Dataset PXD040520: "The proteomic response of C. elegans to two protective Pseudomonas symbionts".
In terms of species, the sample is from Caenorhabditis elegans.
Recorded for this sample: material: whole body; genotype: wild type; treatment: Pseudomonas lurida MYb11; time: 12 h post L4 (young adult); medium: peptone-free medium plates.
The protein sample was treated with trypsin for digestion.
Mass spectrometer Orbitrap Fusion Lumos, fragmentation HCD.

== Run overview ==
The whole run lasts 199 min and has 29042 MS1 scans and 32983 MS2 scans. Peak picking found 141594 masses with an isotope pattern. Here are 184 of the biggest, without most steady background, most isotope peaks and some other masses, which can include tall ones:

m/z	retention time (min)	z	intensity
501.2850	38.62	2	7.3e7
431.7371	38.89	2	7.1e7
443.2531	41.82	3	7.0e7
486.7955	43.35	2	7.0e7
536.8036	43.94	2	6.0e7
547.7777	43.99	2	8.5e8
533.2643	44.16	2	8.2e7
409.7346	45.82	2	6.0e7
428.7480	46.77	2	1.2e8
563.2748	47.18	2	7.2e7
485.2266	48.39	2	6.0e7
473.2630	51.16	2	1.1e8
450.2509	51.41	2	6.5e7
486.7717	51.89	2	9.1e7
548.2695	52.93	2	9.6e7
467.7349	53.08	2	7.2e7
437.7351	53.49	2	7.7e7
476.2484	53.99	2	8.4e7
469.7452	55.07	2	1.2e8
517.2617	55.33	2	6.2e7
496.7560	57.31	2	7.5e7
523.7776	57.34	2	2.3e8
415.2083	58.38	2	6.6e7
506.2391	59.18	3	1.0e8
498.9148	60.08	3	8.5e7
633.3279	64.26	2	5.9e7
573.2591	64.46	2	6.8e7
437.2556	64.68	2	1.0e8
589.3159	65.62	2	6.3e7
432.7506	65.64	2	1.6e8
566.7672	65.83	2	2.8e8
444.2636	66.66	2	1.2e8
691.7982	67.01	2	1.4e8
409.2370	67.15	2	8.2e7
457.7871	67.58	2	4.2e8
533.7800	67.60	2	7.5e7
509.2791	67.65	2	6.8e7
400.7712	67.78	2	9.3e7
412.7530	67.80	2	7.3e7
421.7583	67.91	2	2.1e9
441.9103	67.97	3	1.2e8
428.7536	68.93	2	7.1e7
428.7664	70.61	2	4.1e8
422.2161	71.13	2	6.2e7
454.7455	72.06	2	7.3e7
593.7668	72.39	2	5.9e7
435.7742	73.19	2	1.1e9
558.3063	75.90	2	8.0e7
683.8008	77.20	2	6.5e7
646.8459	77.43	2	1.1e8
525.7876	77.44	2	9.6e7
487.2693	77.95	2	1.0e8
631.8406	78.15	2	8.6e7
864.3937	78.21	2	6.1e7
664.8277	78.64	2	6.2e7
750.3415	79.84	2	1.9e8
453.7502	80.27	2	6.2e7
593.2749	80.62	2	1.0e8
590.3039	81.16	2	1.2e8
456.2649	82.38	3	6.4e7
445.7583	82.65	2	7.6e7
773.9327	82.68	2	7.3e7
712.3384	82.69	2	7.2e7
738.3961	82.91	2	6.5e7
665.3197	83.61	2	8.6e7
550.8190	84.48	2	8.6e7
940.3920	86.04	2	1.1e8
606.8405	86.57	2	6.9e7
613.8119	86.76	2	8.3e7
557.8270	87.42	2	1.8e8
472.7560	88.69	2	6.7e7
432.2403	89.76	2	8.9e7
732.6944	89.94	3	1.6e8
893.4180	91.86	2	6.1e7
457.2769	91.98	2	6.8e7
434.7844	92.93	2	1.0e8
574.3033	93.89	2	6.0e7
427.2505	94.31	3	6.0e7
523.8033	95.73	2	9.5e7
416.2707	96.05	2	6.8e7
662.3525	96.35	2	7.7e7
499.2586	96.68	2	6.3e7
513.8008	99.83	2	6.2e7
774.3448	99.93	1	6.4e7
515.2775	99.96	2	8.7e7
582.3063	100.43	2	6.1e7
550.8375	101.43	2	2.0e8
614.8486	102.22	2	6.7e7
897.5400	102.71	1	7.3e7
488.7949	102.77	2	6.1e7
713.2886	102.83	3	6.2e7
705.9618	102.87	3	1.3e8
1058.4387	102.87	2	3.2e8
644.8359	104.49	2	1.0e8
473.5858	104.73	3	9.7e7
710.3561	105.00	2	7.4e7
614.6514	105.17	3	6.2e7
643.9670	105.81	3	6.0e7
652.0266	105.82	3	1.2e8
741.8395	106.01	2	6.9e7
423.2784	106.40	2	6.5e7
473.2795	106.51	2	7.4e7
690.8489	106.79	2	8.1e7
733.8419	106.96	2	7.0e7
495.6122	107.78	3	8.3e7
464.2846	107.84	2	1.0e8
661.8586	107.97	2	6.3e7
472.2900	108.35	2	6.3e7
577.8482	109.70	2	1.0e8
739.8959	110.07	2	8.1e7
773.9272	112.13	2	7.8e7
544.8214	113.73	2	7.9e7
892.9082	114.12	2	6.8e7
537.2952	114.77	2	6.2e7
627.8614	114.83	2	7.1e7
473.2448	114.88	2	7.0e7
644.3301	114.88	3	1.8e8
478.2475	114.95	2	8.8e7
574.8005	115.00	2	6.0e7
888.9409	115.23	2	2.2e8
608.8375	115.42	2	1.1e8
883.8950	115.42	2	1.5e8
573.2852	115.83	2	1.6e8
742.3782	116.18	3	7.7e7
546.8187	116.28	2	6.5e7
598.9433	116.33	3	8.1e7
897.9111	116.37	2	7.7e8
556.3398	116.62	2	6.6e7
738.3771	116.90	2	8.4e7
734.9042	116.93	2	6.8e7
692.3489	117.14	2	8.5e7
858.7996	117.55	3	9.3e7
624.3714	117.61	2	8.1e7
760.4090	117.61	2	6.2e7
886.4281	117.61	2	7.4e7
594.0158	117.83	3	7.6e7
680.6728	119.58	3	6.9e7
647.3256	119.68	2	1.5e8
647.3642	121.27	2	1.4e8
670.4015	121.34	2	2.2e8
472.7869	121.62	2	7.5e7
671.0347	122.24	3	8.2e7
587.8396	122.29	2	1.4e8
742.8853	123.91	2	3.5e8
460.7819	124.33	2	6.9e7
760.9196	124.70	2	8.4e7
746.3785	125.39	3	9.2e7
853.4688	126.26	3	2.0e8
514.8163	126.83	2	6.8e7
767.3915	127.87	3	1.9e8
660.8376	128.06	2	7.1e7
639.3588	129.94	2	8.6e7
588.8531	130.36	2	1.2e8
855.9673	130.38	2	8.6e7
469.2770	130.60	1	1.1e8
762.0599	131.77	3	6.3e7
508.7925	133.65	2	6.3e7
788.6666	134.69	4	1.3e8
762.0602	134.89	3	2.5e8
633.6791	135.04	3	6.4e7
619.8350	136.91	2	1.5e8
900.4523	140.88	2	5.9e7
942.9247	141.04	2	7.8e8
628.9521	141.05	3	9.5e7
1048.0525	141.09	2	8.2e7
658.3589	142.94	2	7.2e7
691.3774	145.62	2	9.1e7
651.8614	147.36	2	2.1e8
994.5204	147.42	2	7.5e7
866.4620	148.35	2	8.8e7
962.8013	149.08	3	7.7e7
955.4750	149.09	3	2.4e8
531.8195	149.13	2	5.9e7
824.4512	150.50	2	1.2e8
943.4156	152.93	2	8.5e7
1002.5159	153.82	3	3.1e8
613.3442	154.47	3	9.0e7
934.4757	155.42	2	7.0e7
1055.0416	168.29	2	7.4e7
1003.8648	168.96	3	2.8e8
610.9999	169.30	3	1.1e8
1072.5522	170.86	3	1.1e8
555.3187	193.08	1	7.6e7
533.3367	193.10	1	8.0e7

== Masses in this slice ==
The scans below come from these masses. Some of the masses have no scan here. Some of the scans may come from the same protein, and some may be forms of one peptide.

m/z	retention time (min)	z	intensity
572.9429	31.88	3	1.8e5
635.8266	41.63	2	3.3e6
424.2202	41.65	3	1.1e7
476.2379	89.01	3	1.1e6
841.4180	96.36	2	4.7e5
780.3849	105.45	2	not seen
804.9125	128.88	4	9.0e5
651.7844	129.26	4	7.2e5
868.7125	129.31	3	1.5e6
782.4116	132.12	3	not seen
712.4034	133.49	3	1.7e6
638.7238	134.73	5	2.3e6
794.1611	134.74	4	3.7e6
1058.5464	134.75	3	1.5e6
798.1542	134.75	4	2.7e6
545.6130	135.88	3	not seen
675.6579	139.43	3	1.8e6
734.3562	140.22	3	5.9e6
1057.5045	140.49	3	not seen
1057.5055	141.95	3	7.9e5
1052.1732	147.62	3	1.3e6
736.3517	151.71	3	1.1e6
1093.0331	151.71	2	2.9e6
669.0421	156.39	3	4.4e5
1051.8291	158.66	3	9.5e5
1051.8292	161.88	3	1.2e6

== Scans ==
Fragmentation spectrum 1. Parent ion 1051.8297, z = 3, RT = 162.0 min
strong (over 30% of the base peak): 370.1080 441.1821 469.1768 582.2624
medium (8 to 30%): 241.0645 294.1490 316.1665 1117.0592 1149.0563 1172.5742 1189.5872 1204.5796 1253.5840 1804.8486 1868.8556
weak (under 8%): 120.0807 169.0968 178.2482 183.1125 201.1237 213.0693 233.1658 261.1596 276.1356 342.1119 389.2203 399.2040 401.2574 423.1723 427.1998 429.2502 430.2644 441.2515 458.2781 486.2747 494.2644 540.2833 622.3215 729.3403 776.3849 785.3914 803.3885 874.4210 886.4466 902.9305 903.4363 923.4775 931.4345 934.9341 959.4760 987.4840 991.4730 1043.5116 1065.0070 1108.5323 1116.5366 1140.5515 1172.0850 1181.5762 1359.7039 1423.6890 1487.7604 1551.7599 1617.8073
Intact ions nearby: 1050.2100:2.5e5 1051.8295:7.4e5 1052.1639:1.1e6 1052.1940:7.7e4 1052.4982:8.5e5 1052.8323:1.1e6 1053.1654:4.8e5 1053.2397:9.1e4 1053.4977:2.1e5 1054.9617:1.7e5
Assignments: imm(F) (120.0807); internal PA (169.0968); internal SI-H2O (183.1125); internal SI (201.1237); a2 (213.0693); internal LF-CO (233.1658); b2 (241.0645); internal LF (261.1596); internal FQ (276.1356); y2 (294.1490); internal PAF (316.1665); a3 (342.1119); b3 (370.1080); y3-H2O (389.2203); internal PAFI (429.2502); y4-CH4SO (430.2644); a4 (441.1821); b4 (469.1768); internal LFQP (486.2747); y4 (494.2644); b5 (582.2624); y5 (622.3215); b6 (729.3403); y14²⁺ (776.3849); y6 (785.3914); y7 (886.4466); y17-CH4SO²⁺ (902.9305); y17-CH4SO²⁺ isotope (903.4363); y17²⁺ (934.9341); y18-CH4SO²⁺ (959.4760); y8 (987.4840); y18²⁺ (991.4730); y19²⁺ (1065.0070); y9 (1116.5366); y21-CH4SO²⁺ (1117.0592); y21-NH3²⁺ (1140.5515); y21²⁺ (1149.0563); y10-CH4SO (1189.5872); y22-NH3²⁺ (1204.5796); y10 (1253.5840); y12-CH4SO (1359.7039); y12 (1423.6890); y14-CH4SO (1487.7604); y14 (1551.7599); y17-CH4SO (1804.8486); y17 (1868.8556)
Leading candidate: C(pyrocam)PEVLFQPAFIGMEGAGIHETTYQSIM(ox)K
Chance of being right: 0.75
From: a variant or close relative of Actin-1 (act-1, P0DM41), if the peptide is right

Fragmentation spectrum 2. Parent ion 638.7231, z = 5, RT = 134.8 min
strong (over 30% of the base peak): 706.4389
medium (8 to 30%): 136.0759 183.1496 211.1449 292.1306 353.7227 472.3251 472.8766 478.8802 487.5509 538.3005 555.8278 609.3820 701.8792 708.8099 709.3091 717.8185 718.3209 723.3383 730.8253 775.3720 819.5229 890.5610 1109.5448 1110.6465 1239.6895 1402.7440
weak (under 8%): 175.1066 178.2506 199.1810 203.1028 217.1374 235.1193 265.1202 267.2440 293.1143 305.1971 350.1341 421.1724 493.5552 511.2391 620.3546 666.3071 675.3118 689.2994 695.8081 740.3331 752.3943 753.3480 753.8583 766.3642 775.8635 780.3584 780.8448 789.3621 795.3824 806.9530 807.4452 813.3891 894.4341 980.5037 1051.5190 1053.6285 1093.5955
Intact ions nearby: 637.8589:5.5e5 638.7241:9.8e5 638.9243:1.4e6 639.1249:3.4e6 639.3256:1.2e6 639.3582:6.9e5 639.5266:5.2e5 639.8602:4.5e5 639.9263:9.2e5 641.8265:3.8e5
Assignments: imm(Y) (136.0759); a2 (175.1066); internal PI-CO (183.1496); b2 (203.1028); internal PI (211.1449); internal PH (235.1193); internal YE-CO (265.1202); internal GYA (292.1306); internal YE (293.1143); y5²⁺ (305.1971); internal YEG (350.1341); y6²⁺ (353.7227); internal EGYA (421.1724); y4 (472.3251); y14³⁺ (538.3005); y10²⁺ (555.8278); y5 (609.3820); y11²⁺ (620.3546); b14²⁺ (689.2994); y12²⁺ (701.8792); y6 (706.4389); internal PIYEGY (723.3383); b15-H2O²⁺ (730.8253); b16-H2O²⁺ (780.3584); b16²⁺ (789.3621); y14²⁺ (806.9530); y7 (819.5229); y8 (890.5610); b18²⁺ (894.4341); y9 (1053.6285); y10 (1110.6465); y11 (1239.6895); y12 (1402.7440)
Leading candidate: TTGVVLDSGDGVTHTVPIYEGYALPHAILR and a calcium ion in place of two protons (+37.947 Da), position not fixed by the fragments
Chance of being right: 0.40
From: Actin-1 (act-1, P0DM41) (or a close relative), if the peptide is right

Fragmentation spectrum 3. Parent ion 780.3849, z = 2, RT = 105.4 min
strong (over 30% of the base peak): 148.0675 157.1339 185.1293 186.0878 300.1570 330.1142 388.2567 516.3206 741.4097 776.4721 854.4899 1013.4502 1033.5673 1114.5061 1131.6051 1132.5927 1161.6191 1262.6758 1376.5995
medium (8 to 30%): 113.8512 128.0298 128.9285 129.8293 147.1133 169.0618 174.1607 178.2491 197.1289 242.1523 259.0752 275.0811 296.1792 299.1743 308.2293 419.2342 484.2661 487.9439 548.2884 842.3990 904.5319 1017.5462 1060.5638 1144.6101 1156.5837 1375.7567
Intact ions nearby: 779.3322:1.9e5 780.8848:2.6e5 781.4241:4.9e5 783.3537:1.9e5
Assignments: b2 (259.0752); b3 (330.1142); y8-NH3²⁺ (419.2342); y4 (484.2661); y7 (741.4097); y8 (854.4899); y9 (1017.5462); y10 (1131.6051)
Leading candidate: (pyro)-QM(ox)AVNYLSAVHATR
Chance of being right: 0.99
From: 3-dehydrosphinganine reductase (CELE_Y37E11AM.3, U4PBL3)

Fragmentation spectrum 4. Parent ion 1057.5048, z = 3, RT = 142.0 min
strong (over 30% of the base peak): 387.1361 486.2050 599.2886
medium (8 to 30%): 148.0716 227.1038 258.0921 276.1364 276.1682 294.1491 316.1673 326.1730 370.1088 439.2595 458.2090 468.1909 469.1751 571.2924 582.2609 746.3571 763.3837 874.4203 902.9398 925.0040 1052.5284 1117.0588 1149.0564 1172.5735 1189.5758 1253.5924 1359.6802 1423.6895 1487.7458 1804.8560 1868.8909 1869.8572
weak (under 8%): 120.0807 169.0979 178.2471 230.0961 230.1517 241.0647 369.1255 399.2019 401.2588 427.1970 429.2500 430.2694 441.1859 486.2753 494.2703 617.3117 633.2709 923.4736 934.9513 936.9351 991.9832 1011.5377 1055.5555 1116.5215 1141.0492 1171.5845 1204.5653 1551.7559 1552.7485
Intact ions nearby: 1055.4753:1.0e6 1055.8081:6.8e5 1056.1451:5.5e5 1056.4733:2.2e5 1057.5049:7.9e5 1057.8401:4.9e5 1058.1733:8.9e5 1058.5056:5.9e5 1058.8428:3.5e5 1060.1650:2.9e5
Assignments: imm(F) (120.0807); internal PA (169.0979); internal PE (227.1038); a2 (230.0961); y2-CH4SO (230.1517); b2 (258.0921); internal FQ (276.1364); y2 (294.1491); internal PAF (316.1673); internal PEV (326.1730); b3-H2O (369.1255); b3 (387.1361); internal PAFI (429.2500); y4-CH4SO (430.2694); internal PEVL (439.2595); a4 (458.2090); b4-H2O (468.1909); b4 (486.2050); internal LFQP (486.2753); y4 (494.2703); a5 (571.2924); b5 (599.2886); internal PAFIGM (617.3117); b6 (746.3571); b7 (874.4203); y9-CH4SO (1052.5284); y9 (1116.5215); y21-CH4SO²⁺ (1117.0588); y21²⁺ (1149.0564); b10 (1189.5758); y22-NH3²⁺ (1204.5653); y10 (1253.5924); b12 (1359.6802); y12 (1423.6895); y14 (1551.7559); y14 isotope (1552.7485); b17 (1804.8560)
Leading candidate: C(cam)PEVLFQPAFIGMEGAGIHETTYQSIM(ox)K
Chance of being right: 0.99
From: a variant or close relative of Actin-1 (act-1, P0DM41)

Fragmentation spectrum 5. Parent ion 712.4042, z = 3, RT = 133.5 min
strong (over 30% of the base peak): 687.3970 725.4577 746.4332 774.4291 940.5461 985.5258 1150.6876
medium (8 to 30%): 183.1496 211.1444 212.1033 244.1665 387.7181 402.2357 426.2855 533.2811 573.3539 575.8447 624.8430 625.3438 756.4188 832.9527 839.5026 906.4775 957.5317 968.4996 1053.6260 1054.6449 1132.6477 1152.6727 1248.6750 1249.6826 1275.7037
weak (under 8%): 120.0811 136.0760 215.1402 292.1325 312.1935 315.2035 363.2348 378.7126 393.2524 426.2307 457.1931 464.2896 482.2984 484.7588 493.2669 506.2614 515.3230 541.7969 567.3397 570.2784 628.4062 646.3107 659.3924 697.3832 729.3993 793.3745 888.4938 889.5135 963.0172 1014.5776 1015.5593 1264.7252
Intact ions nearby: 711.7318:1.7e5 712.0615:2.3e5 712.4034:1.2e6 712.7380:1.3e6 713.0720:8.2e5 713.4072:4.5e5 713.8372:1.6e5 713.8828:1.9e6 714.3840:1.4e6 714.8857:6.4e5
Assignments: imm(F) (120.0811); internal PL-CO (183.1496); internal PL (211.1444); internal PN (212.1033); internal LT (215.1402); y2 (244.1665); internal PLT (312.1935); y3 (315.2035); y7²⁺ (363.2348); b7-H2O²⁺ (378.7126); b7²⁺ (387.7181); y4 (402.2357); b4 (426.2855); internal PLLSA (482.2984); b9-NH3²⁺ (484.7588); b9²⁺ (493.2669); y5 (515.3230); b10-NH3²⁺ (533.2811); b10²⁺ (541.7969); y11-NH3²⁺ (567.3397); b5 (573.3539); y11²⁺ (575.8447); y6 (628.4062); b6 (687.3970); y7 (725.4577); a7 (746.4332); b7-H2O (756.4188); b7 (774.4291); y8 (839.5026); y9 (940.5461); a9 (957.5317); b9-NH3 (968.4996); b9 (985.5258); y10 (1053.6260); y11 (1150.6876); y12 (1264.7252)
Leading candidate: RLGVFNSPNPLTNPLLSAPK
Chance of being right: 0.99
From: DUF1525 domain-containing protein (d1054.10, Q18943)

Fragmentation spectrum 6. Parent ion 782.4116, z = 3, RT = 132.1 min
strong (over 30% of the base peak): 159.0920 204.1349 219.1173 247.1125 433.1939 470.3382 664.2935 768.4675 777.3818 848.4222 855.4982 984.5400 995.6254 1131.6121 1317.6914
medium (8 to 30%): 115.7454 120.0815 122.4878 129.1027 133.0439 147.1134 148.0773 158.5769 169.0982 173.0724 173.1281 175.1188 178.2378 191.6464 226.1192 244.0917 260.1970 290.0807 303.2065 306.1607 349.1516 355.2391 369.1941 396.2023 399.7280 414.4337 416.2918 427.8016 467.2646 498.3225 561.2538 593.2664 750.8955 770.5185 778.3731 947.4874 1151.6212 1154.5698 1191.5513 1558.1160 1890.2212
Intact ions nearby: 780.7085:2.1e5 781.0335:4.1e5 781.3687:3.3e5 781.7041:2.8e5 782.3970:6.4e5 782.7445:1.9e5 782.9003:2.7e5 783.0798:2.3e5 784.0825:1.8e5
Assignments: y1-H2O (129.1027); imm(C(cam)) (133.0439); y1 (147.1134); y2 (204.1349); y3 (303.2065); internal IQI (355.2391); y4 (416.2918); internal PQIQ (467.2646); y9²⁺ (498.3225); b5 (593.2664); b6 (664.2935); y7 (770.5185); b7 (777.3818); b8 (848.4222); b9 (947.4874); y9 (995.6254)
Leading candidate: N(deam)GKEYAIAVC(cam)ENPQIQILVGK
Chance of being right: 0.95
From: DUF1525 domain-containing protein (d1054.10, Q18943)

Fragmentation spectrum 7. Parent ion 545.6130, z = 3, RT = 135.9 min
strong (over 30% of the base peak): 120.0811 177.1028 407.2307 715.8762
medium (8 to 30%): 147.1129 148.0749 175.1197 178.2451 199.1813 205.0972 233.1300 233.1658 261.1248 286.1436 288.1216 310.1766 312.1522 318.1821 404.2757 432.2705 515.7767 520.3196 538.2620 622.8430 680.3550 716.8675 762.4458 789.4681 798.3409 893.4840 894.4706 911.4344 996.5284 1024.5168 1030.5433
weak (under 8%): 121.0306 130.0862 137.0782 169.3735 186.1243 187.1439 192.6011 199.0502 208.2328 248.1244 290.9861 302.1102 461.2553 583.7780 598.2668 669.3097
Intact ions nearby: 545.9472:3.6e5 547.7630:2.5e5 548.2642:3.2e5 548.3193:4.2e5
Assignments: imm(F) (120.0811); y1-NH3 (130.0862); y1 (147.1129); a2 (177.1028); b2 (205.0972); internal PY-CO (233.1300); internal PY (261.1248); internal ADT (288.1216); y2 (310.1766); y3 (407.2307); y8²⁺ (515.7767); y4 (520.3196); y10²⁺ (622.8430); y11²⁺ (680.3550); y12²⁺ (715.8762); y6 (762.4458); y7 (893.4840); y8 (1030.5433)
Leading candidate: GFADTLHMELLPYK
Chance of being right: 0.99
From: 3-dehydrosphinganine reductase (CELE_Y37E11AM.3, U4PBL3)

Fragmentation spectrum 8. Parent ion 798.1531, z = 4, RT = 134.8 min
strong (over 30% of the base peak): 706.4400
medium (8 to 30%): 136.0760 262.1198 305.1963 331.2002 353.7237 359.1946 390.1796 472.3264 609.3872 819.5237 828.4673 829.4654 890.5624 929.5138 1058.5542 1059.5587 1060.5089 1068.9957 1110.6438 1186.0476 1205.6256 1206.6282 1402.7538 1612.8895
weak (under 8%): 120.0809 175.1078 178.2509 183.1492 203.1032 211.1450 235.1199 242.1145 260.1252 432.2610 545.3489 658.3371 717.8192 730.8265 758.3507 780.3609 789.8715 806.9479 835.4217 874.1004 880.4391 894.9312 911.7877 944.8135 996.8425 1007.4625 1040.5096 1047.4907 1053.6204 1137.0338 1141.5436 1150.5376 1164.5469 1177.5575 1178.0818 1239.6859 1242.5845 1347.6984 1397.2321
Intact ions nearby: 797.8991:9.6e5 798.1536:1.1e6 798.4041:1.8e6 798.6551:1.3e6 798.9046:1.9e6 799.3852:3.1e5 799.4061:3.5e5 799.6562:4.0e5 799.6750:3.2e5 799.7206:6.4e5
Assignments: imm(Y) (136.0760); a2 (175.1078); internal PI-CO (183.1492); b2 (203.1032); internal PI (211.1450); internal PH (235.1199); b3-H2O (242.1145); b3 (260.1252); y5²⁺ (305.1963); a4 (331.2002); y6²⁺ (353.7237); b4 (359.1946); y4 (472.3264); y5 (609.3872); y6 (706.4400); b15-H2O²⁺ (730.8265); b16-H2O²⁺ (780.3609); y14²⁺ (806.9479); y7 (819.5237); y8 (890.5624); y9 (1053.6204); b21²⁺ (1068.9957); y10 (1110.6438); b22²⁺ (1150.5376); b23²⁺ (1186.0476); y11 (1239.6859); b24²⁺ (1242.5845); y12 (1402.7538); y14 (1612.8895)
Leading candidate: TTGVVLDSGDGVTHTVPIYEGYALPHAILR with a calcium ion in place of two protons (+37.947 Da); the site is not settled
Chance of being right: 0.40
From: Actin-1 (act-1, P0DM41) (or a close relative), if the peptide is right

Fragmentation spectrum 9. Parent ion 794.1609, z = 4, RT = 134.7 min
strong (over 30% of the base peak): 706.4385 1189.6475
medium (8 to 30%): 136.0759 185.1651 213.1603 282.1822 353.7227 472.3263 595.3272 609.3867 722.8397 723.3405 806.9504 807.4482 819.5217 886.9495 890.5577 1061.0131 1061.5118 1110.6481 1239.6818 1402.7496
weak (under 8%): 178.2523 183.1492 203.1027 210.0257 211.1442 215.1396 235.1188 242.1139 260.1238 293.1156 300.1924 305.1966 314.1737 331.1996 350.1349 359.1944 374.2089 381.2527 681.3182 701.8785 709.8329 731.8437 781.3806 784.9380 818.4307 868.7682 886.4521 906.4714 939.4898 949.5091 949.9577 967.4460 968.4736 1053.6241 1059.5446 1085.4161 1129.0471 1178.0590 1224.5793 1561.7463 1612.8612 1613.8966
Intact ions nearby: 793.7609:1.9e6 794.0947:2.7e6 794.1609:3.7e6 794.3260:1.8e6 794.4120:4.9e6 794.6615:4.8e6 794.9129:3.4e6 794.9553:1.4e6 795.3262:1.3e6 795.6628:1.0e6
Assignments: imm(Y) (136.0759); internal PI-CO (183.1492); internal VL-CO (185.1651); b2 (203.1027); internal PI (211.1442); internal VL (213.1603); internal PH (235.1188); b3-H2O (242.1139); b3 (260.1238); internal ALP (282.1822); internal YE (293.1156); y5²⁺ (305.1966); a4 (331.1996); internal YEG (350.1349); y6²⁺ (353.7227); b4 (359.1944); internal PIY (374.2089); y4 (472.3263); y5 (609.3867); b14²⁺ (681.3182); y12²⁺ (701.8785); y6 (706.4385); b15-H2O²⁺ (722.8397); internal PIYEGY (723.3405); b15²⁺ (731.8437); b16²⁺ (781.3806); y14²⁺ (806.9504); y14²⁺ isotope (807.4482); y7 (819.5217); b18²⁺ (886.4521); b18²⁺ isotope (886.9495); y8 (890.5577); b10 (967.4460); y9 (1053.6241); b21²⁺ (1061.0131); b21²⁺ isotope (1061.5118); y10 (1110.6481); b23²⁺ (1178.0590); b13 (1224.5793); y11 (1239.6818); y12 (1402.7496); b16 (1561.7463)
Leading candidate: TTGVVLDSGDGVTHTVPIYEGYALPHAILR with a sodium ion in place of a proton (+21.982 Da); the site is not settled
Chance of being right: 0.90
From: Actin-1 (act-1, P0DM41) (or a close relative)

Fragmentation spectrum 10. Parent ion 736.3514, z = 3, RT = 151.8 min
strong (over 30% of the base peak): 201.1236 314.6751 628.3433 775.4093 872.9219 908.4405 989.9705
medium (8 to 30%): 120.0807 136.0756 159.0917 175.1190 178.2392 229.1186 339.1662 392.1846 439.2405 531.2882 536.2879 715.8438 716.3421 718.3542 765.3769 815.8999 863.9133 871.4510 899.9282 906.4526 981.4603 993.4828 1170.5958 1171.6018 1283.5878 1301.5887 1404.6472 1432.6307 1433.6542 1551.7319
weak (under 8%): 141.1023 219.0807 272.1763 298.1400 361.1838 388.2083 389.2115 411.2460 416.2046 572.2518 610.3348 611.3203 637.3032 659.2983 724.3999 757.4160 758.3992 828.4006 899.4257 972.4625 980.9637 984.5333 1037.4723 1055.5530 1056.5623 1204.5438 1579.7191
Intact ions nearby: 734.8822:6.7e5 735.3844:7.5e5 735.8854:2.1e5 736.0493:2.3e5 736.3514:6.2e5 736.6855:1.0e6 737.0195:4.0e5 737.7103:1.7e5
Assignments: nothing assigned
Leading candidate: no peptide assigned

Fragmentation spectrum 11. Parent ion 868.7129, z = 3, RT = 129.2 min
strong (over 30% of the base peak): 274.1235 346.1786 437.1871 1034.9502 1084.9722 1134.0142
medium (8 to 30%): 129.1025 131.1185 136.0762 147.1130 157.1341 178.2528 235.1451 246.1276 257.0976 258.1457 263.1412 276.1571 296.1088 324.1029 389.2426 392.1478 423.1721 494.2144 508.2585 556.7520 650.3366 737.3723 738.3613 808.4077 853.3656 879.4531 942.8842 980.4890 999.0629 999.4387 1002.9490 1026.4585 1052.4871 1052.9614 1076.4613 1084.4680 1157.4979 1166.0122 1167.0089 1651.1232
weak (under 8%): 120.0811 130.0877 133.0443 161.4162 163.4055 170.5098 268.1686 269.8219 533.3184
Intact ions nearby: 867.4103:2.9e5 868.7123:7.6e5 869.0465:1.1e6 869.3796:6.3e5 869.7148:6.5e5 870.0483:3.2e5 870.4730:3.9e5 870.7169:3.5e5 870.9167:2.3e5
Assignments: imm(F) (120.0811); y1-H2O (129.1025); y1-NH3 (130.0877); imm(C(cam)) (133.0443); imm(Y) (136.0762); y1 (147.1130); internal YV-CO (235.1451); a2 (246.1276); y2-H2O (258.1457); internal YV (263.1412); b2 (274.1235); y2 (276.1571); internal C(cam)Y-CO (296.1088); internal C(cam)Y (324.1029); y3 (389.2426); internal C(cam)YV (423.1721); b3 (437.1871); y6 (650.3366); y7 (737.3723); y8 (808.4077); y9 (879.4531); y17²⁺ (942.8842); y10 (980.4890); y18²⁺ (999.4387); y19-CH4SO²⁺ (1002.9490); y19²⁺ (1034.9502); y20-CH4SO²⁺ (1052.4871); y20²⁺ (1084.4680); y20²⁺ isotope (1084.9722); y21-CH4SO²⁺ (1134.0142); y21-NH3²⁺ (1157.4979); y21²⁺ (1166.0122)
Leading candidate: LC(cam)YVALDFEQEM(ox)ATAASSSSLEK + a potassium ion in place of a proton (+37.956 Da) (site open)
Chance of being right: 0.90
From: Actin-1 (act-1, P0DM41) (or a close relative)

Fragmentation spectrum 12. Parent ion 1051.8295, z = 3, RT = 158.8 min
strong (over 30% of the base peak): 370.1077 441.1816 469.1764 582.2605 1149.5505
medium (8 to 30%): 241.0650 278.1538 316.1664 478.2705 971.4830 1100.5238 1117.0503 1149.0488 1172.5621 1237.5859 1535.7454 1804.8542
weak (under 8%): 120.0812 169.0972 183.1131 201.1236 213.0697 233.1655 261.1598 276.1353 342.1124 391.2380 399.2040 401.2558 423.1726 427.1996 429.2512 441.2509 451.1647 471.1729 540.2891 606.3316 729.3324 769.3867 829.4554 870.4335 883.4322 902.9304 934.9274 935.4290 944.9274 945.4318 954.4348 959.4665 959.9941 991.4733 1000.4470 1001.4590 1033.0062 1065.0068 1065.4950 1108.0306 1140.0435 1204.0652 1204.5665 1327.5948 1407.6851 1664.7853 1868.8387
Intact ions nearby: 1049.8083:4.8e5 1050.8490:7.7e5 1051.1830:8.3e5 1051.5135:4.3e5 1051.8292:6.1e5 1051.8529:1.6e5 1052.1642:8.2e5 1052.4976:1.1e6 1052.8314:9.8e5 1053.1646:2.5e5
Relative to scan 4, this peptide measures about 17.03 Da lighter. The peaks in common include scan 4's y21²⁺. Shifted by that mass: scan 4's b2 to 241.0650, b3 to 370.1077, b4 to 469.1764, b5 to 582.2605, b6 to 729.3324.
Assignments: imm(F) (120.0812); internal PA (169.0972); internal SI-H2O (183.1131); internal SI (201.1236); a2 (213.0697); internal LF-CO (233.1655); b2 (241.0650); internal LF (261.1598); internal FQ (276.1353); y2 (278.1538); internal PAF (316.1664); a3 (342.1124); b3 (370.1077); y3 (391.2380); internal PAFI (429.2512); a4 (441.1816); b4-H2O (451.1647); b4 (469.1764); y4 (478.2705); b5 (582.2605); y5 (606.3316); b6 (729.3324); y6 (769.3867); y7 (870.4335); y17-CH4SO²⁺ (902.9304); y17²⁺ (934.9274); y17²⁺ isotope (935.4290); b8 (954.4348); y18-CH4SO²⁺ (959.4665); y8 (971.4830); y18²⁺ (991.4733); y19-CH4SO²⁺ (1033.0062); y19²⁺ (1065.0068); y9 (1100.5238); y21-CH4SO²⁺ (1117.0503); y21-H2O²⁺ (1140.0435); y21²⁺ (1149.0488); y21²⁺ isotope (1149.5505); b10 (1172.5621); y22-H2O²⁺ (1204.0652); y22-NH3²⁺ (1204.5665); y10 (1237.5859); y12 (1407.6851); y14 (1535.7454); y15 (1664.7853); y17-CH4SO (1804.8542); y17 (1868.8387)
Leading candidate: C(pyrocam)PEVLFQPAFIGM(ox)EGAGIHETTYQSIMK
Chance of being right: 0.75
From: a variant or close relative of Actin-1 (act-1, P0DM41), if the peptide is right

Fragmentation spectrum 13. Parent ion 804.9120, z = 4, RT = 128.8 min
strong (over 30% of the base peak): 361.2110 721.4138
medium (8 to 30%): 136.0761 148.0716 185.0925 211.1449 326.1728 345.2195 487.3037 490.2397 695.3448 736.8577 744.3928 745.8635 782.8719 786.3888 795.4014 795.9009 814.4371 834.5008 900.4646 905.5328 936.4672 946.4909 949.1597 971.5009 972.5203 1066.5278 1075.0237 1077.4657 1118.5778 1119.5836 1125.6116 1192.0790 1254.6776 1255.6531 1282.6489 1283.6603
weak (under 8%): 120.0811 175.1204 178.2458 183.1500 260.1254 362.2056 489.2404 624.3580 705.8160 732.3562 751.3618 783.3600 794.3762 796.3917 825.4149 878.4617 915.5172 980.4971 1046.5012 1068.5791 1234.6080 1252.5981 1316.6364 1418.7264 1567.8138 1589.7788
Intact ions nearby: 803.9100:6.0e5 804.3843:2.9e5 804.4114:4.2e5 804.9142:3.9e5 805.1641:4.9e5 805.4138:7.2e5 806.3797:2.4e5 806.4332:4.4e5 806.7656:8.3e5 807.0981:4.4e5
Assignments: imm(Y) (136.0761); y1 (175.1204); internal PI-CO (183.1500); b2-H2O (185.0925); internal PI (211.1449); b3 (260.1254); y6²⁺ (361.2110); y4 (487.3037); y5 (624.3580); b14²⁺ (695.3448); y6 (721.4138); b15-H2O²⁺ (736.8577); b15²⁺ (745.8635); b16-H2O²⁺ (786.3888); b16²⁺ (795.4014); b16²⁺ isotope (795.9009); y14²⁺ (814.4371); y7 (834.5008); b18²⁺ (900.4646); y8 (905.5328); b20²⁺ (1046.5012); y9 (1068.5791); b21²⁺ (1075.0237); y10 (1125.6116); b23²⁺ (1192.0790); b13-H2O (1234.6080); b13 (1252.5981); y11 (1254.6776); y24²⁺ (1316.6364); b16 (1589.7788)
Leading candidate: TTGIVLDTGDGVTHTVPIYEGYALPHAIQR plus a sodium ion in place of a proton (+21.982 Da), site not determined
Chance of being right: 0.90
From: a variant or close relative of Actin-1 (act-1, P0DM41)

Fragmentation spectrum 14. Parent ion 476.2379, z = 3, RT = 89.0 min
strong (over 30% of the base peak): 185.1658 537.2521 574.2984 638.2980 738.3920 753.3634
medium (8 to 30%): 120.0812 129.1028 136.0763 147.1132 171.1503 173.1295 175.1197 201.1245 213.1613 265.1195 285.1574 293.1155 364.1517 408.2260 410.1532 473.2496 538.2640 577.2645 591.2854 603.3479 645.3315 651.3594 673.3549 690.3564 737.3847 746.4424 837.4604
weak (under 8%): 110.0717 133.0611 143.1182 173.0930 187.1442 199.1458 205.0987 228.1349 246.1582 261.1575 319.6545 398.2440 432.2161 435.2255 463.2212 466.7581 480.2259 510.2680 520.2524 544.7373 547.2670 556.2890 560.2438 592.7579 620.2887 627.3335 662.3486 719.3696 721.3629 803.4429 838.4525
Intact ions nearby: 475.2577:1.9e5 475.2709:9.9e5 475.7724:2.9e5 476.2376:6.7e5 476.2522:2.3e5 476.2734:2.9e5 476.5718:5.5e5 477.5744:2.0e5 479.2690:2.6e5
Assignments: imm(Y) (136.0763); y1 (175.1197); y2 (246.1582); a2 (265.1195); internal AVN (285.1574); b2 (293.1155); y6²⁺ (319.6545); b3 (364.1517); internal AVNL (398.2440); a4 (435.2255); b4 (463.2212); y5-CH4SO (473.2496); y4 (480.2259); y5 (537.2521); b5-NH3 (560.2438); y6-CH4SO (574.2984); b5 (577.2645); y6-H2O (620.2887); y6 (638.2980); b6 (690.3564); y7-H2O (719.3696)
Leading candidate: YEAVNLVTGSM(ox)AR
Chance of being right: 0.99
From: DUF1525 domain-containing protein (d1054.10, Q18943)

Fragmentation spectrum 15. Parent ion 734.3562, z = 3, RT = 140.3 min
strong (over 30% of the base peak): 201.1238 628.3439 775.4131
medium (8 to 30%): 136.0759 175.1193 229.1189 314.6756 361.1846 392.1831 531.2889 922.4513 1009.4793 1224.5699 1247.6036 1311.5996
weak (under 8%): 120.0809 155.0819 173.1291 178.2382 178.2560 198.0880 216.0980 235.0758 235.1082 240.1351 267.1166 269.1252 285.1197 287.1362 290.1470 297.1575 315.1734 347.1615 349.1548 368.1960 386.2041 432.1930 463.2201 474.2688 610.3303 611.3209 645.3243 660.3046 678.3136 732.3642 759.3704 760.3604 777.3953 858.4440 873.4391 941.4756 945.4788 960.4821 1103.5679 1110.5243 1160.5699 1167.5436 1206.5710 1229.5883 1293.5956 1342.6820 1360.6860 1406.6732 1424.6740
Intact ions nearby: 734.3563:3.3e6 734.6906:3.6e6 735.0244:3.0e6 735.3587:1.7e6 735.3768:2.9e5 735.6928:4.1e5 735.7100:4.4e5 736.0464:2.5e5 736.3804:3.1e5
Assignments: imm(F) (120.0809); imm(Y) (136.0759); internal PG (155.0819); y1 (175.1193); internal NT-H2O (198.0880); a2 (201.1238); internal NT (216.0980); b2 (229.1189); internal SM(ox) (235.0758); internal YA (235.1082); internal ANT-H2O (269.1252); internal ANT (287.1362); y2 (290.1470); y6²⁺ (314.6756); internal YAN (349.1548); y3 (361.1846); internal ANTV (386.2041); b3 (392.1831); b4 (463.2201); y4 (474.2688); y5 (531.2889); y6-H2O (610.3303); y6-NH3 (611.3209); y6 (628.3439); b6-H2O (660.3046); b6 (678.3136); b7-H2O (759.3704); b7-NH3 (760.3604); y7 (775.4131); y8-CH4SO (858.4440); b8-NH3 (873.4391); y8 (922.4513); y9-CH4SO (945.4788); y9 (1009.4793); y10 (1110.5243); y12-CH4SO (1160.5699); y11 (1167.5436); y12-H2O (1206.5710); y12 (1224.5699); y13-CH4SO (1247.6036); y13-H2O (1293.5956); y13 (1311.5996); y14-CH4SO (1360.6860); y14-H2O (1406.6732)
Leading candidate: DLYANTVLSGGTSM(ox)FPGIADR
Chance of being right: 0.99
From: a variant or close relative of Actin-1 (act-1, P0DM41)

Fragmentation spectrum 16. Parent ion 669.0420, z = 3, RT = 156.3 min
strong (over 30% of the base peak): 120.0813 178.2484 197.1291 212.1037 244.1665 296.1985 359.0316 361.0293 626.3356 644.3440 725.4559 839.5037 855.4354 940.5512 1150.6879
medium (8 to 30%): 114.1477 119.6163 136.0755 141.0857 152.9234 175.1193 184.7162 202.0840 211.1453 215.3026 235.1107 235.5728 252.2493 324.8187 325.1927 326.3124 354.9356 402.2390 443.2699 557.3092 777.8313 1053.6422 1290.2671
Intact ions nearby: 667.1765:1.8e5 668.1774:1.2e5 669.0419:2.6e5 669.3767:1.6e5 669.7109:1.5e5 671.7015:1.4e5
Relative to scan 5, this peptide measures about 130.09 Da lighter. Recurring here: scan 5's y2, y4, y7, y8, y9, y10 and y11. Moved by the same mass: scan 5's b4 to 296.1985 (b3 here), b5 to 443.2699 (b4 here), b6 to 557.3092 (b5 here), b7 to 644.3440 (b6 here), b9 to 855.4354 (b8 here).
Assignments: imm(F) (120.0813); b2 (197.1291); internal NS (202.0840); internal PL (211.1453); internal PN (212.1037); y2 (244.1665); b3 (296.1985); y4 (402.2390); b4 (443.2699); b5 (557.3092); b6-H2O (626.3356); b6 (644.3440); y7 (725.4559); y8 (839.5037); b8 (855.4354); y9 (940.5512); y10 (1053.6422); y11 (1150.6879)
Leading candidate: (+26)-LGVFNSPNPLTNPLLSAPK
Chance of being right: 0.90
From: DUF1525 domain-containing protein (d1054.10, Q18943)

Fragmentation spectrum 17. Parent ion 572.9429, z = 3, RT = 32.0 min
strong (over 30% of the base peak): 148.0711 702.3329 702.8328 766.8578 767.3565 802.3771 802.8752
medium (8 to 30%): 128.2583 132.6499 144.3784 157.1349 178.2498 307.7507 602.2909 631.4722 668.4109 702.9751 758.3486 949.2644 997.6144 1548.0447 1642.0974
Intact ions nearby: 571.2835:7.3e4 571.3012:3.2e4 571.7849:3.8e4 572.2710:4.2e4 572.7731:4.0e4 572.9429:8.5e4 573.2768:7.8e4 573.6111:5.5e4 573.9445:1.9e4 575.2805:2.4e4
Assignments: a2 (157.1349); y9²⁺ (602.2909); y11²⁺ (702.3329); y11²⁺ isotope (702.8328); y12-NH3²⁺ (758.3486); y12²⁺ (766.8578); y12²⁺ isotope (767.3565); y13²⁺ (802.3771); y13²⁺ isotope (802.8752)
Leading candidate: LAEAEEQRETEQQR
Chance of being right: 0.90
From: 3-dehydrosphinganine reductase (CELE_Y37E11AM.3, U4PBL3)

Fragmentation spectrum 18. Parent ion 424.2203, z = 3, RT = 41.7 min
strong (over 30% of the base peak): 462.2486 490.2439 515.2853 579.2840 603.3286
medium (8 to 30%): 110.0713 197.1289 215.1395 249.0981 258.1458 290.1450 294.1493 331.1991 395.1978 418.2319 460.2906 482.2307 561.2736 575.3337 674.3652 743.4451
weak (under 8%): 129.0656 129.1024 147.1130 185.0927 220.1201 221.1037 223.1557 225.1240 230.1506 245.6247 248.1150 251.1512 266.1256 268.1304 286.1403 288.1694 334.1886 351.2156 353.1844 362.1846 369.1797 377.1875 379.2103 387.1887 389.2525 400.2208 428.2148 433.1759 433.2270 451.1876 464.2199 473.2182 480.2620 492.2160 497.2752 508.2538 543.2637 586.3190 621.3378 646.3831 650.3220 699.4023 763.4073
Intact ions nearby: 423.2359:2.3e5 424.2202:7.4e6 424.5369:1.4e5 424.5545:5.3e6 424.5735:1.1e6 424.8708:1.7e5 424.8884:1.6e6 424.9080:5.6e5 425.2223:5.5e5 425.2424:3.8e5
Assignments: imm(H) (110.0713); y1-H2O (129.1024); y1 (147.1130); internal PS (185.0927); a2 (215.1395); internal HL-CO (223.1557); b2-H2O (225.1240); y2-CH4SO (230.1506); b4-H2O²⁺ (245.6247); internal HL (251.1512); y5-CH4SO²⁺ (258.1458); internal QH (266.1256); internal PST-H2O (268.1304); internal PST (286.1403); y5²⁺ (290.1450); y2 (294.1493); y3-CH4SO (331.1991); b3-H2O (353.1844); y3-H2O (377.1875); internal IQH (379.2103); y3 (395.1978); y4-CH4SO (418.2319); internal PSTM(ox) (433.1759); y4-H2O (464.2199); a4 (480.2620); y4 (482.2307); b4-H2O (490.2439); b4 (508.2538); y5-CH4SO (515.2853); y5-H2O (561.2736); y5 (579.2840); y6-CH4SO (586.3190); b5-H2O (603.3286); b5 (621.3378); y6 (650.3220); b6-H2O (674.3652); y7-CH4SO (699.4023); y7 (763.4073)
Leading candidate: EIQHLAPSTM(ox)K
Chance of being right: 0.99
From: a variant or close relative of Actin-1 (act-1, P0DM41)

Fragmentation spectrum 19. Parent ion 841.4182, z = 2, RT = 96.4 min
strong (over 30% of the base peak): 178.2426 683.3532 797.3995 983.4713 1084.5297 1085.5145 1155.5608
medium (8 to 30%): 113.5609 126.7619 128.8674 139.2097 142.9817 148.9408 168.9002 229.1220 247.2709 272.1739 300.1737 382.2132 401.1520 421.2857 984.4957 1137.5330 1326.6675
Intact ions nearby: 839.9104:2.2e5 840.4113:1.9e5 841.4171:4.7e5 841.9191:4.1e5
Assignments: b2 (229.1220); y2 (272.1739); y6 (683.3532); y7 (797.3995); y8 (983.4713); y9 (1084.5297); y10-H2O (1137.5330); y10 (1155.5608)
Leading candidate: VEQGIATWNPAENPR
Chance of being right: 0.99
From: U1 small nuclear ribonucleoprotein 70 kDa (rnp-7, Q09584)

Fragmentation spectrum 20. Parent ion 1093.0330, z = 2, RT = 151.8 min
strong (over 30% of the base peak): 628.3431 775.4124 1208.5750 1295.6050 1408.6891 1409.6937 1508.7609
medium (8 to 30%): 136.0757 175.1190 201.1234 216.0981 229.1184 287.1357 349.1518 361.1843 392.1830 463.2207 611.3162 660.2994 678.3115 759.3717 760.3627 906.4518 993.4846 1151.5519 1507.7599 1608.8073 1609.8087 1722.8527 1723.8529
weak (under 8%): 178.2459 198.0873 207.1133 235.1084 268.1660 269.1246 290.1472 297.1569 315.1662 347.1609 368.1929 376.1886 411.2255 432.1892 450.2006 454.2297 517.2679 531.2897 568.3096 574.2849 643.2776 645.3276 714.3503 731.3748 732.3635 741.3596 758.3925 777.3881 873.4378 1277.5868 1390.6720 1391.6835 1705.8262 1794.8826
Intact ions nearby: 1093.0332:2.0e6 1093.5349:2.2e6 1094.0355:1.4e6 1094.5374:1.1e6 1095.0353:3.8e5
Relative to scan 15, this peptide measures about 16.00 Da lighter. Recurring here: that scan's b4, b6, y1, y2, y3, y5, y6 and y7. Moved by the same mass: scan 15's y8 to 906.4518, y9 to 993.4846, y11 to 1151.5519, y12 to 1208.5750, y13 to 1295.6050.
Assignments: imm(Y) (136.0757); y1 (175.1190); internal NT-H2O (198.0873); a2 (201.1234); internal YA-CO (207.1133); internal NT (216.0981); b2 (229.1184); internal YA (235.1084); internal PGI (268.1660); internal ANT-H2O (269.1246); internal ANT (287.1357); y2 (290.1472); internal NTV-H2O (297.1569); internal NTV (315.1662); internal YAN (349.1518); y3 (361.1843); b3 (392.1830); internal YANT (450.2006); internal PGIAD (454.2297); b4 (463.2207); y5 (531.2897); y6-NH3 (611.3162); y6 (628.3431); b6-H2O (660.2994); b6 (678.3115); y7-NH3 (758.3925); b7-H2O (759.3717); y7 (775.4124); b8-NH3 (873.4378); y8 (906.4518); y9 (993.4846); y11 (1151.5519); y12 (1208.5750); y13-H2O (1277.5868); y13 (1295.6050); y14-H2O (1390.6720); y14-H2O isotope (1391.6835); y14 (1408.6891); y14 isotope (1409.6937); y15 (1507.7599); y15 isotope (1508.7609); y16 (1608.8073); y16 isotope (1609.8087); y17-NH3 (1705.8262); y17 (1722.8527); y17 isotope (1723.8529)
Leading candidate: DLYANTVLSGGTSMFPGIADR
Chance of being right: 0.99
From: a variant or close relative of Actin-1 (act-1, P0DM41)

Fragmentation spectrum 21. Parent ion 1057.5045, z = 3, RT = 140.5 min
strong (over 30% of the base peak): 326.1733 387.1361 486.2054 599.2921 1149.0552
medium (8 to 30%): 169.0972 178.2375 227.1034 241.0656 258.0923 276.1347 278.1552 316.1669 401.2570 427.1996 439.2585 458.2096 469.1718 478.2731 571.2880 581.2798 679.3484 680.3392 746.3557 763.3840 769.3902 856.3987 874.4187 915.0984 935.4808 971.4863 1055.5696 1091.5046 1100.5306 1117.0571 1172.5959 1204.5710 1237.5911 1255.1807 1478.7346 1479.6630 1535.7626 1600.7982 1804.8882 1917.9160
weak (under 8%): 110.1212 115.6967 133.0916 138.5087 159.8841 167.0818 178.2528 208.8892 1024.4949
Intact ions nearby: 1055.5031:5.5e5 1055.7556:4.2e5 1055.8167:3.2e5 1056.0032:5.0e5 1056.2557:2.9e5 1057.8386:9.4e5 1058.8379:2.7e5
Same precursor as scan 4. A modification may sit on another residue here, which would move the fragments between the two sites. Shared peaks include that scan's b2, b3, b4, b5, b6, b7 and y21²⁺.
Assignments: internal PA (169.0972); internal PE (227.1034); b2 (258.0923); internal FQ (276.1347); y2 (278.1552); internal PAF (316.1669); internal PEV (326.1733); b3 (387.1361); internal PEVL (439.2585); a4 (458.2096); y4 (478.2731); b4 (486.2054); b5-H2O (581.2798); b5 (599.2921); b6 (746.3557); y6 (769.3902); b7-H2O (856.3987); b7 (874.4187); y8 (971.4863); b9-H2O (1024.4949); b20-H2O²⁺ (1091.5046); y9 (1100.5306); y21-CH4SO²⁺ (1117.0571); y21²⁺ (1149.0552); y22-NH3²⁺ (1204.5710); y10 (1237.5911); y13 (1478.7346); y14 (1535.7626)
Leading candidate: C(cam)PEVLFQPAFIGM(ox)EGAGIHETTYQSIMK
Chance of being right: 0.99
From: a variant or close relative of Actin-1 (act-1, P0DM41)

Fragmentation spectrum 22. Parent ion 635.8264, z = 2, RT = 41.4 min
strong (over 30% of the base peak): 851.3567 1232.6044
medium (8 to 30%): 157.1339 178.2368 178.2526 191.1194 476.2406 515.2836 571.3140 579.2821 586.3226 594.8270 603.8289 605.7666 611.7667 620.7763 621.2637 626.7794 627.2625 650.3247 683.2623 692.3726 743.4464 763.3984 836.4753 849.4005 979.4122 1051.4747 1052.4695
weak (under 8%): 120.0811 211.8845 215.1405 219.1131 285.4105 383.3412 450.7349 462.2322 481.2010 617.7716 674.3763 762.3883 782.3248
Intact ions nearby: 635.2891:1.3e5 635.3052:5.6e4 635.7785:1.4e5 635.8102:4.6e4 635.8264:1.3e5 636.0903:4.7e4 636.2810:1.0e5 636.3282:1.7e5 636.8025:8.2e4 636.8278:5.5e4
The same neutral mass as scan 18, at another charge and at about the same time. The peaks in common include scan 18's y5, y6 and y7.
Assignments: a2 (215.1405); y8²⁺ (450.7349); y5-CH4SO (515.2836); y10²⁺ (571.3140); y5 (579.2821); y6-CH4SO (586.3226); parent-CH4SO²⁺ (603.8289); y6 (650.3247); b6 (692.3726); y7 (763.3984)
Leading candidate: EIQHLAPSTM(ox)K
Chance of being right: 0.90
From: a variant or close relative of Actin-1 (act-1, P0DM41)

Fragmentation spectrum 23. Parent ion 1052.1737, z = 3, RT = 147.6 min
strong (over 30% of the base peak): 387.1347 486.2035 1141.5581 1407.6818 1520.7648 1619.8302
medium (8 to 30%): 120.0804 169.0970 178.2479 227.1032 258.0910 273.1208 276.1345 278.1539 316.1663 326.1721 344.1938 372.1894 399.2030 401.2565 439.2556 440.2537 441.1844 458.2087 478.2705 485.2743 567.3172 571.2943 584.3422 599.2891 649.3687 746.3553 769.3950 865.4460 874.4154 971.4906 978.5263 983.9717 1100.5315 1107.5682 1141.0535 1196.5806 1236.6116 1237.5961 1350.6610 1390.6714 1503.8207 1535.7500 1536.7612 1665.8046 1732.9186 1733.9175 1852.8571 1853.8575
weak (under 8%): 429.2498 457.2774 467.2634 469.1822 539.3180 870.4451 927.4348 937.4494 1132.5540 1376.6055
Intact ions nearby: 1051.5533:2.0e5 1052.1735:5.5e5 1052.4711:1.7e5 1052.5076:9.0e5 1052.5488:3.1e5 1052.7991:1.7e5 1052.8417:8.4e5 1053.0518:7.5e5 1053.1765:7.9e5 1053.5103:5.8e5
Compared with scan 21, this peptide measures about 15.99 Da lighter. Shared peaks include that scan's b7, y2, y4, y6, y8, y9, y10 and y14. Shifted by that mass, divided by the ion's charge: scan 21's y21²⁺ to 1141.0535.
Assignments: imm(F) (120.0804); internal PA (169.0970); internal PE (227.1032); b2 (258.0910); internal FQ (276.1345); y2 (278.1539); internal PAF (316.1663); internal PEV (326.1721); b3 (387.1347); internal PAFI (429.2498); internal PEVL (439.2556); a4 (458.2087); y4 (478.2705); b4 (486.2035); a5 (571.2943); b5 (599.2891); b6 (746.3553); y6 (769.3950); y7 (870.4451); b7 (874.4154); y8 (971.4906); y9 (1100.5315); y21-NH3²⁺ (1132.5540); y21²⁺ (1141.0535); y22-NH3²⁺ (1196.5806); y10 (1237.5961); y11 (1350.6610); y12-NH3 (1390.6714); y12 (1407.6818); y14 (1535.7500); y14 isotope (1536.7612); y17 (1852.8571); y17 isotope (1853.8575)
Leading candidate: C(cam)PEVLFQPAFIGMEGAGIHETTYQSIMK
Chance of being right: 0.99
From: a variant or close relative of Actin-1 (act-1, P0DM41)

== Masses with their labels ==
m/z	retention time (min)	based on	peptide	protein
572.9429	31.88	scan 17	LAEAEEQRETEQQR	3-dehydrosphinganine reductase (U4PBL3)
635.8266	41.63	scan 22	EIQHLAPSTM(ox)K	a variant or close relative of act-1
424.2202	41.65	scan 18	EIQHLAPSTM(ox)K	a variant or close relative of act-1
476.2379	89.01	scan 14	YEAVNLVTGSM(ox)AR	DUF1525 domain-containing protein (Q18943)
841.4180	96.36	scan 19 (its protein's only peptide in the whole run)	VEQGIATWNPAENPR	rnp-7 (rests on one peptide)
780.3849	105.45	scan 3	(pyro)-QM(ox)AVNYLSAVHATR	3-dehydrosphinganine reductase (U4PBL3)
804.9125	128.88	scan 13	TTGIVLDTGDGVTHTVPIYEGYALPHAIQR + a sodium ion in place of a proton (+21.982 Da) (site open)	a variant or close relative of act-1
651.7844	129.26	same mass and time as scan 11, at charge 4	LC(cam)YVALDFEQEM(ox)ATAASSSSLEK, carrying a potassium ion in place of a proton (+37.956 Da) at an undetermined site	act-1 (or a close relative)
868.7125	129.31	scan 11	LC(cam)YVALDFEQEM(ox)ATAASSSSLEK with a potassium ion in place of a proton (+37.956 Da); the site is not settled	act-1 (or a close relative)
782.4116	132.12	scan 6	N(deam)GKEYAIAVC(cam)ENPQIQILVGK	DUF1525 domain-containing protein (Q18943)
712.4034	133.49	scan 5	RLGVFNSPNPLTNPLLSAPK	DUF1525 domain-containing protein (Q18943)
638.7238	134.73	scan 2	TTGVVLDSGDGVTHTVPIYEGYALPHAILR and a calcium ion in place of two protons (+37.947 Da), position not fixed by the fragments (only a guess)	act-1 (or a close relative), if the peptide is right
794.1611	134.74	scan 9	TTGVVLDSGDGVTHTVPIYEGYALPHAILR and a sodium ion in place of a proton (+21.982 Da), position not fixed by the fragments	act-1 (or a close relative)
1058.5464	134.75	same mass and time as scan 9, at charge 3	TTGVVLDSGDGVTHTVPIYEGYALPHAILR, carrying a sodium ion in place of a proton (+21.982 Da) at an undetermined site	act-1 (or a close relative)
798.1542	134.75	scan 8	TTGVVLDSGDGVTHTVPIYEGYALPHAILR, carrying a calcium ion in place of two protons (+37.947 Da) at an undetermined site (only a guess)	act-1 (or a close relative), if the peptide is right
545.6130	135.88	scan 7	GFADTLHMELLPYK	3-dehydrosphinganine reductase (U4PBL3)
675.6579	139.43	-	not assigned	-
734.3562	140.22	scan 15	DLYANTVLSGGTSM(ox)FPGIADR	a variant or close relative of act-1
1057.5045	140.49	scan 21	C(cam)PEVLFQPAFIGM(ox)EGAGIHETTYQSIMK	a variant or close relative of act-1
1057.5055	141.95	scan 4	C(cam)PEVLFQPAFIGMEGAGIHETTYQSIM(ox)K	a variant or close relative of act-1
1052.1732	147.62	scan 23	C(cam)PEVLFQPAFIGMEGAGIHETTYQSIMK	a variant or close relative of act-1
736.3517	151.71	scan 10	not assigned	-
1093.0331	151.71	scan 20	DLYANTVLSGGTSMFPGIADR	a variant or close relative of act-1
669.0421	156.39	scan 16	(+26)-LGVFNSPNPLTNPLLSAPK	DUF1525 domain-containing protein (Q18943)
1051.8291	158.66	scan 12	C(pyrocam)PEVLFQPAFIGM(ox)EGAGIHETTYQSIMK (uncertain)	a variant or close relative of act-1, if the peptide is right
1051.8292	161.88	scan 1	C(pyrocam)PEVLFQPAFIGMEGAGIHETTYQSIM(ox)K (uncertain)	a variant or close relative of act-1, if the peptide is right

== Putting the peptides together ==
- Scans 3, 7 and 17: 3 peptides of 3-dehydrosphinganine reductase (CELE_Y37E11AM.3, U4PBL3). These scans cover residues 149-162, 203-216 and 331-344 of its 347 residues.
- Scans 4, 9, 11, 13, 15, 18, 20, 21, 22 and 23: 6 peptides of Actin-1 (act-1, P0DM41) or of its close relatives. Scans 1, 2, 8 and 12 may belong here too.
- Scans 5, 6, 14 and 16: 4 peptides of DUF1525 domain-containing protein (d1054.10, Q18943). These scans cover residues 60-79, 86-106 and 142-154 of its 188 residues.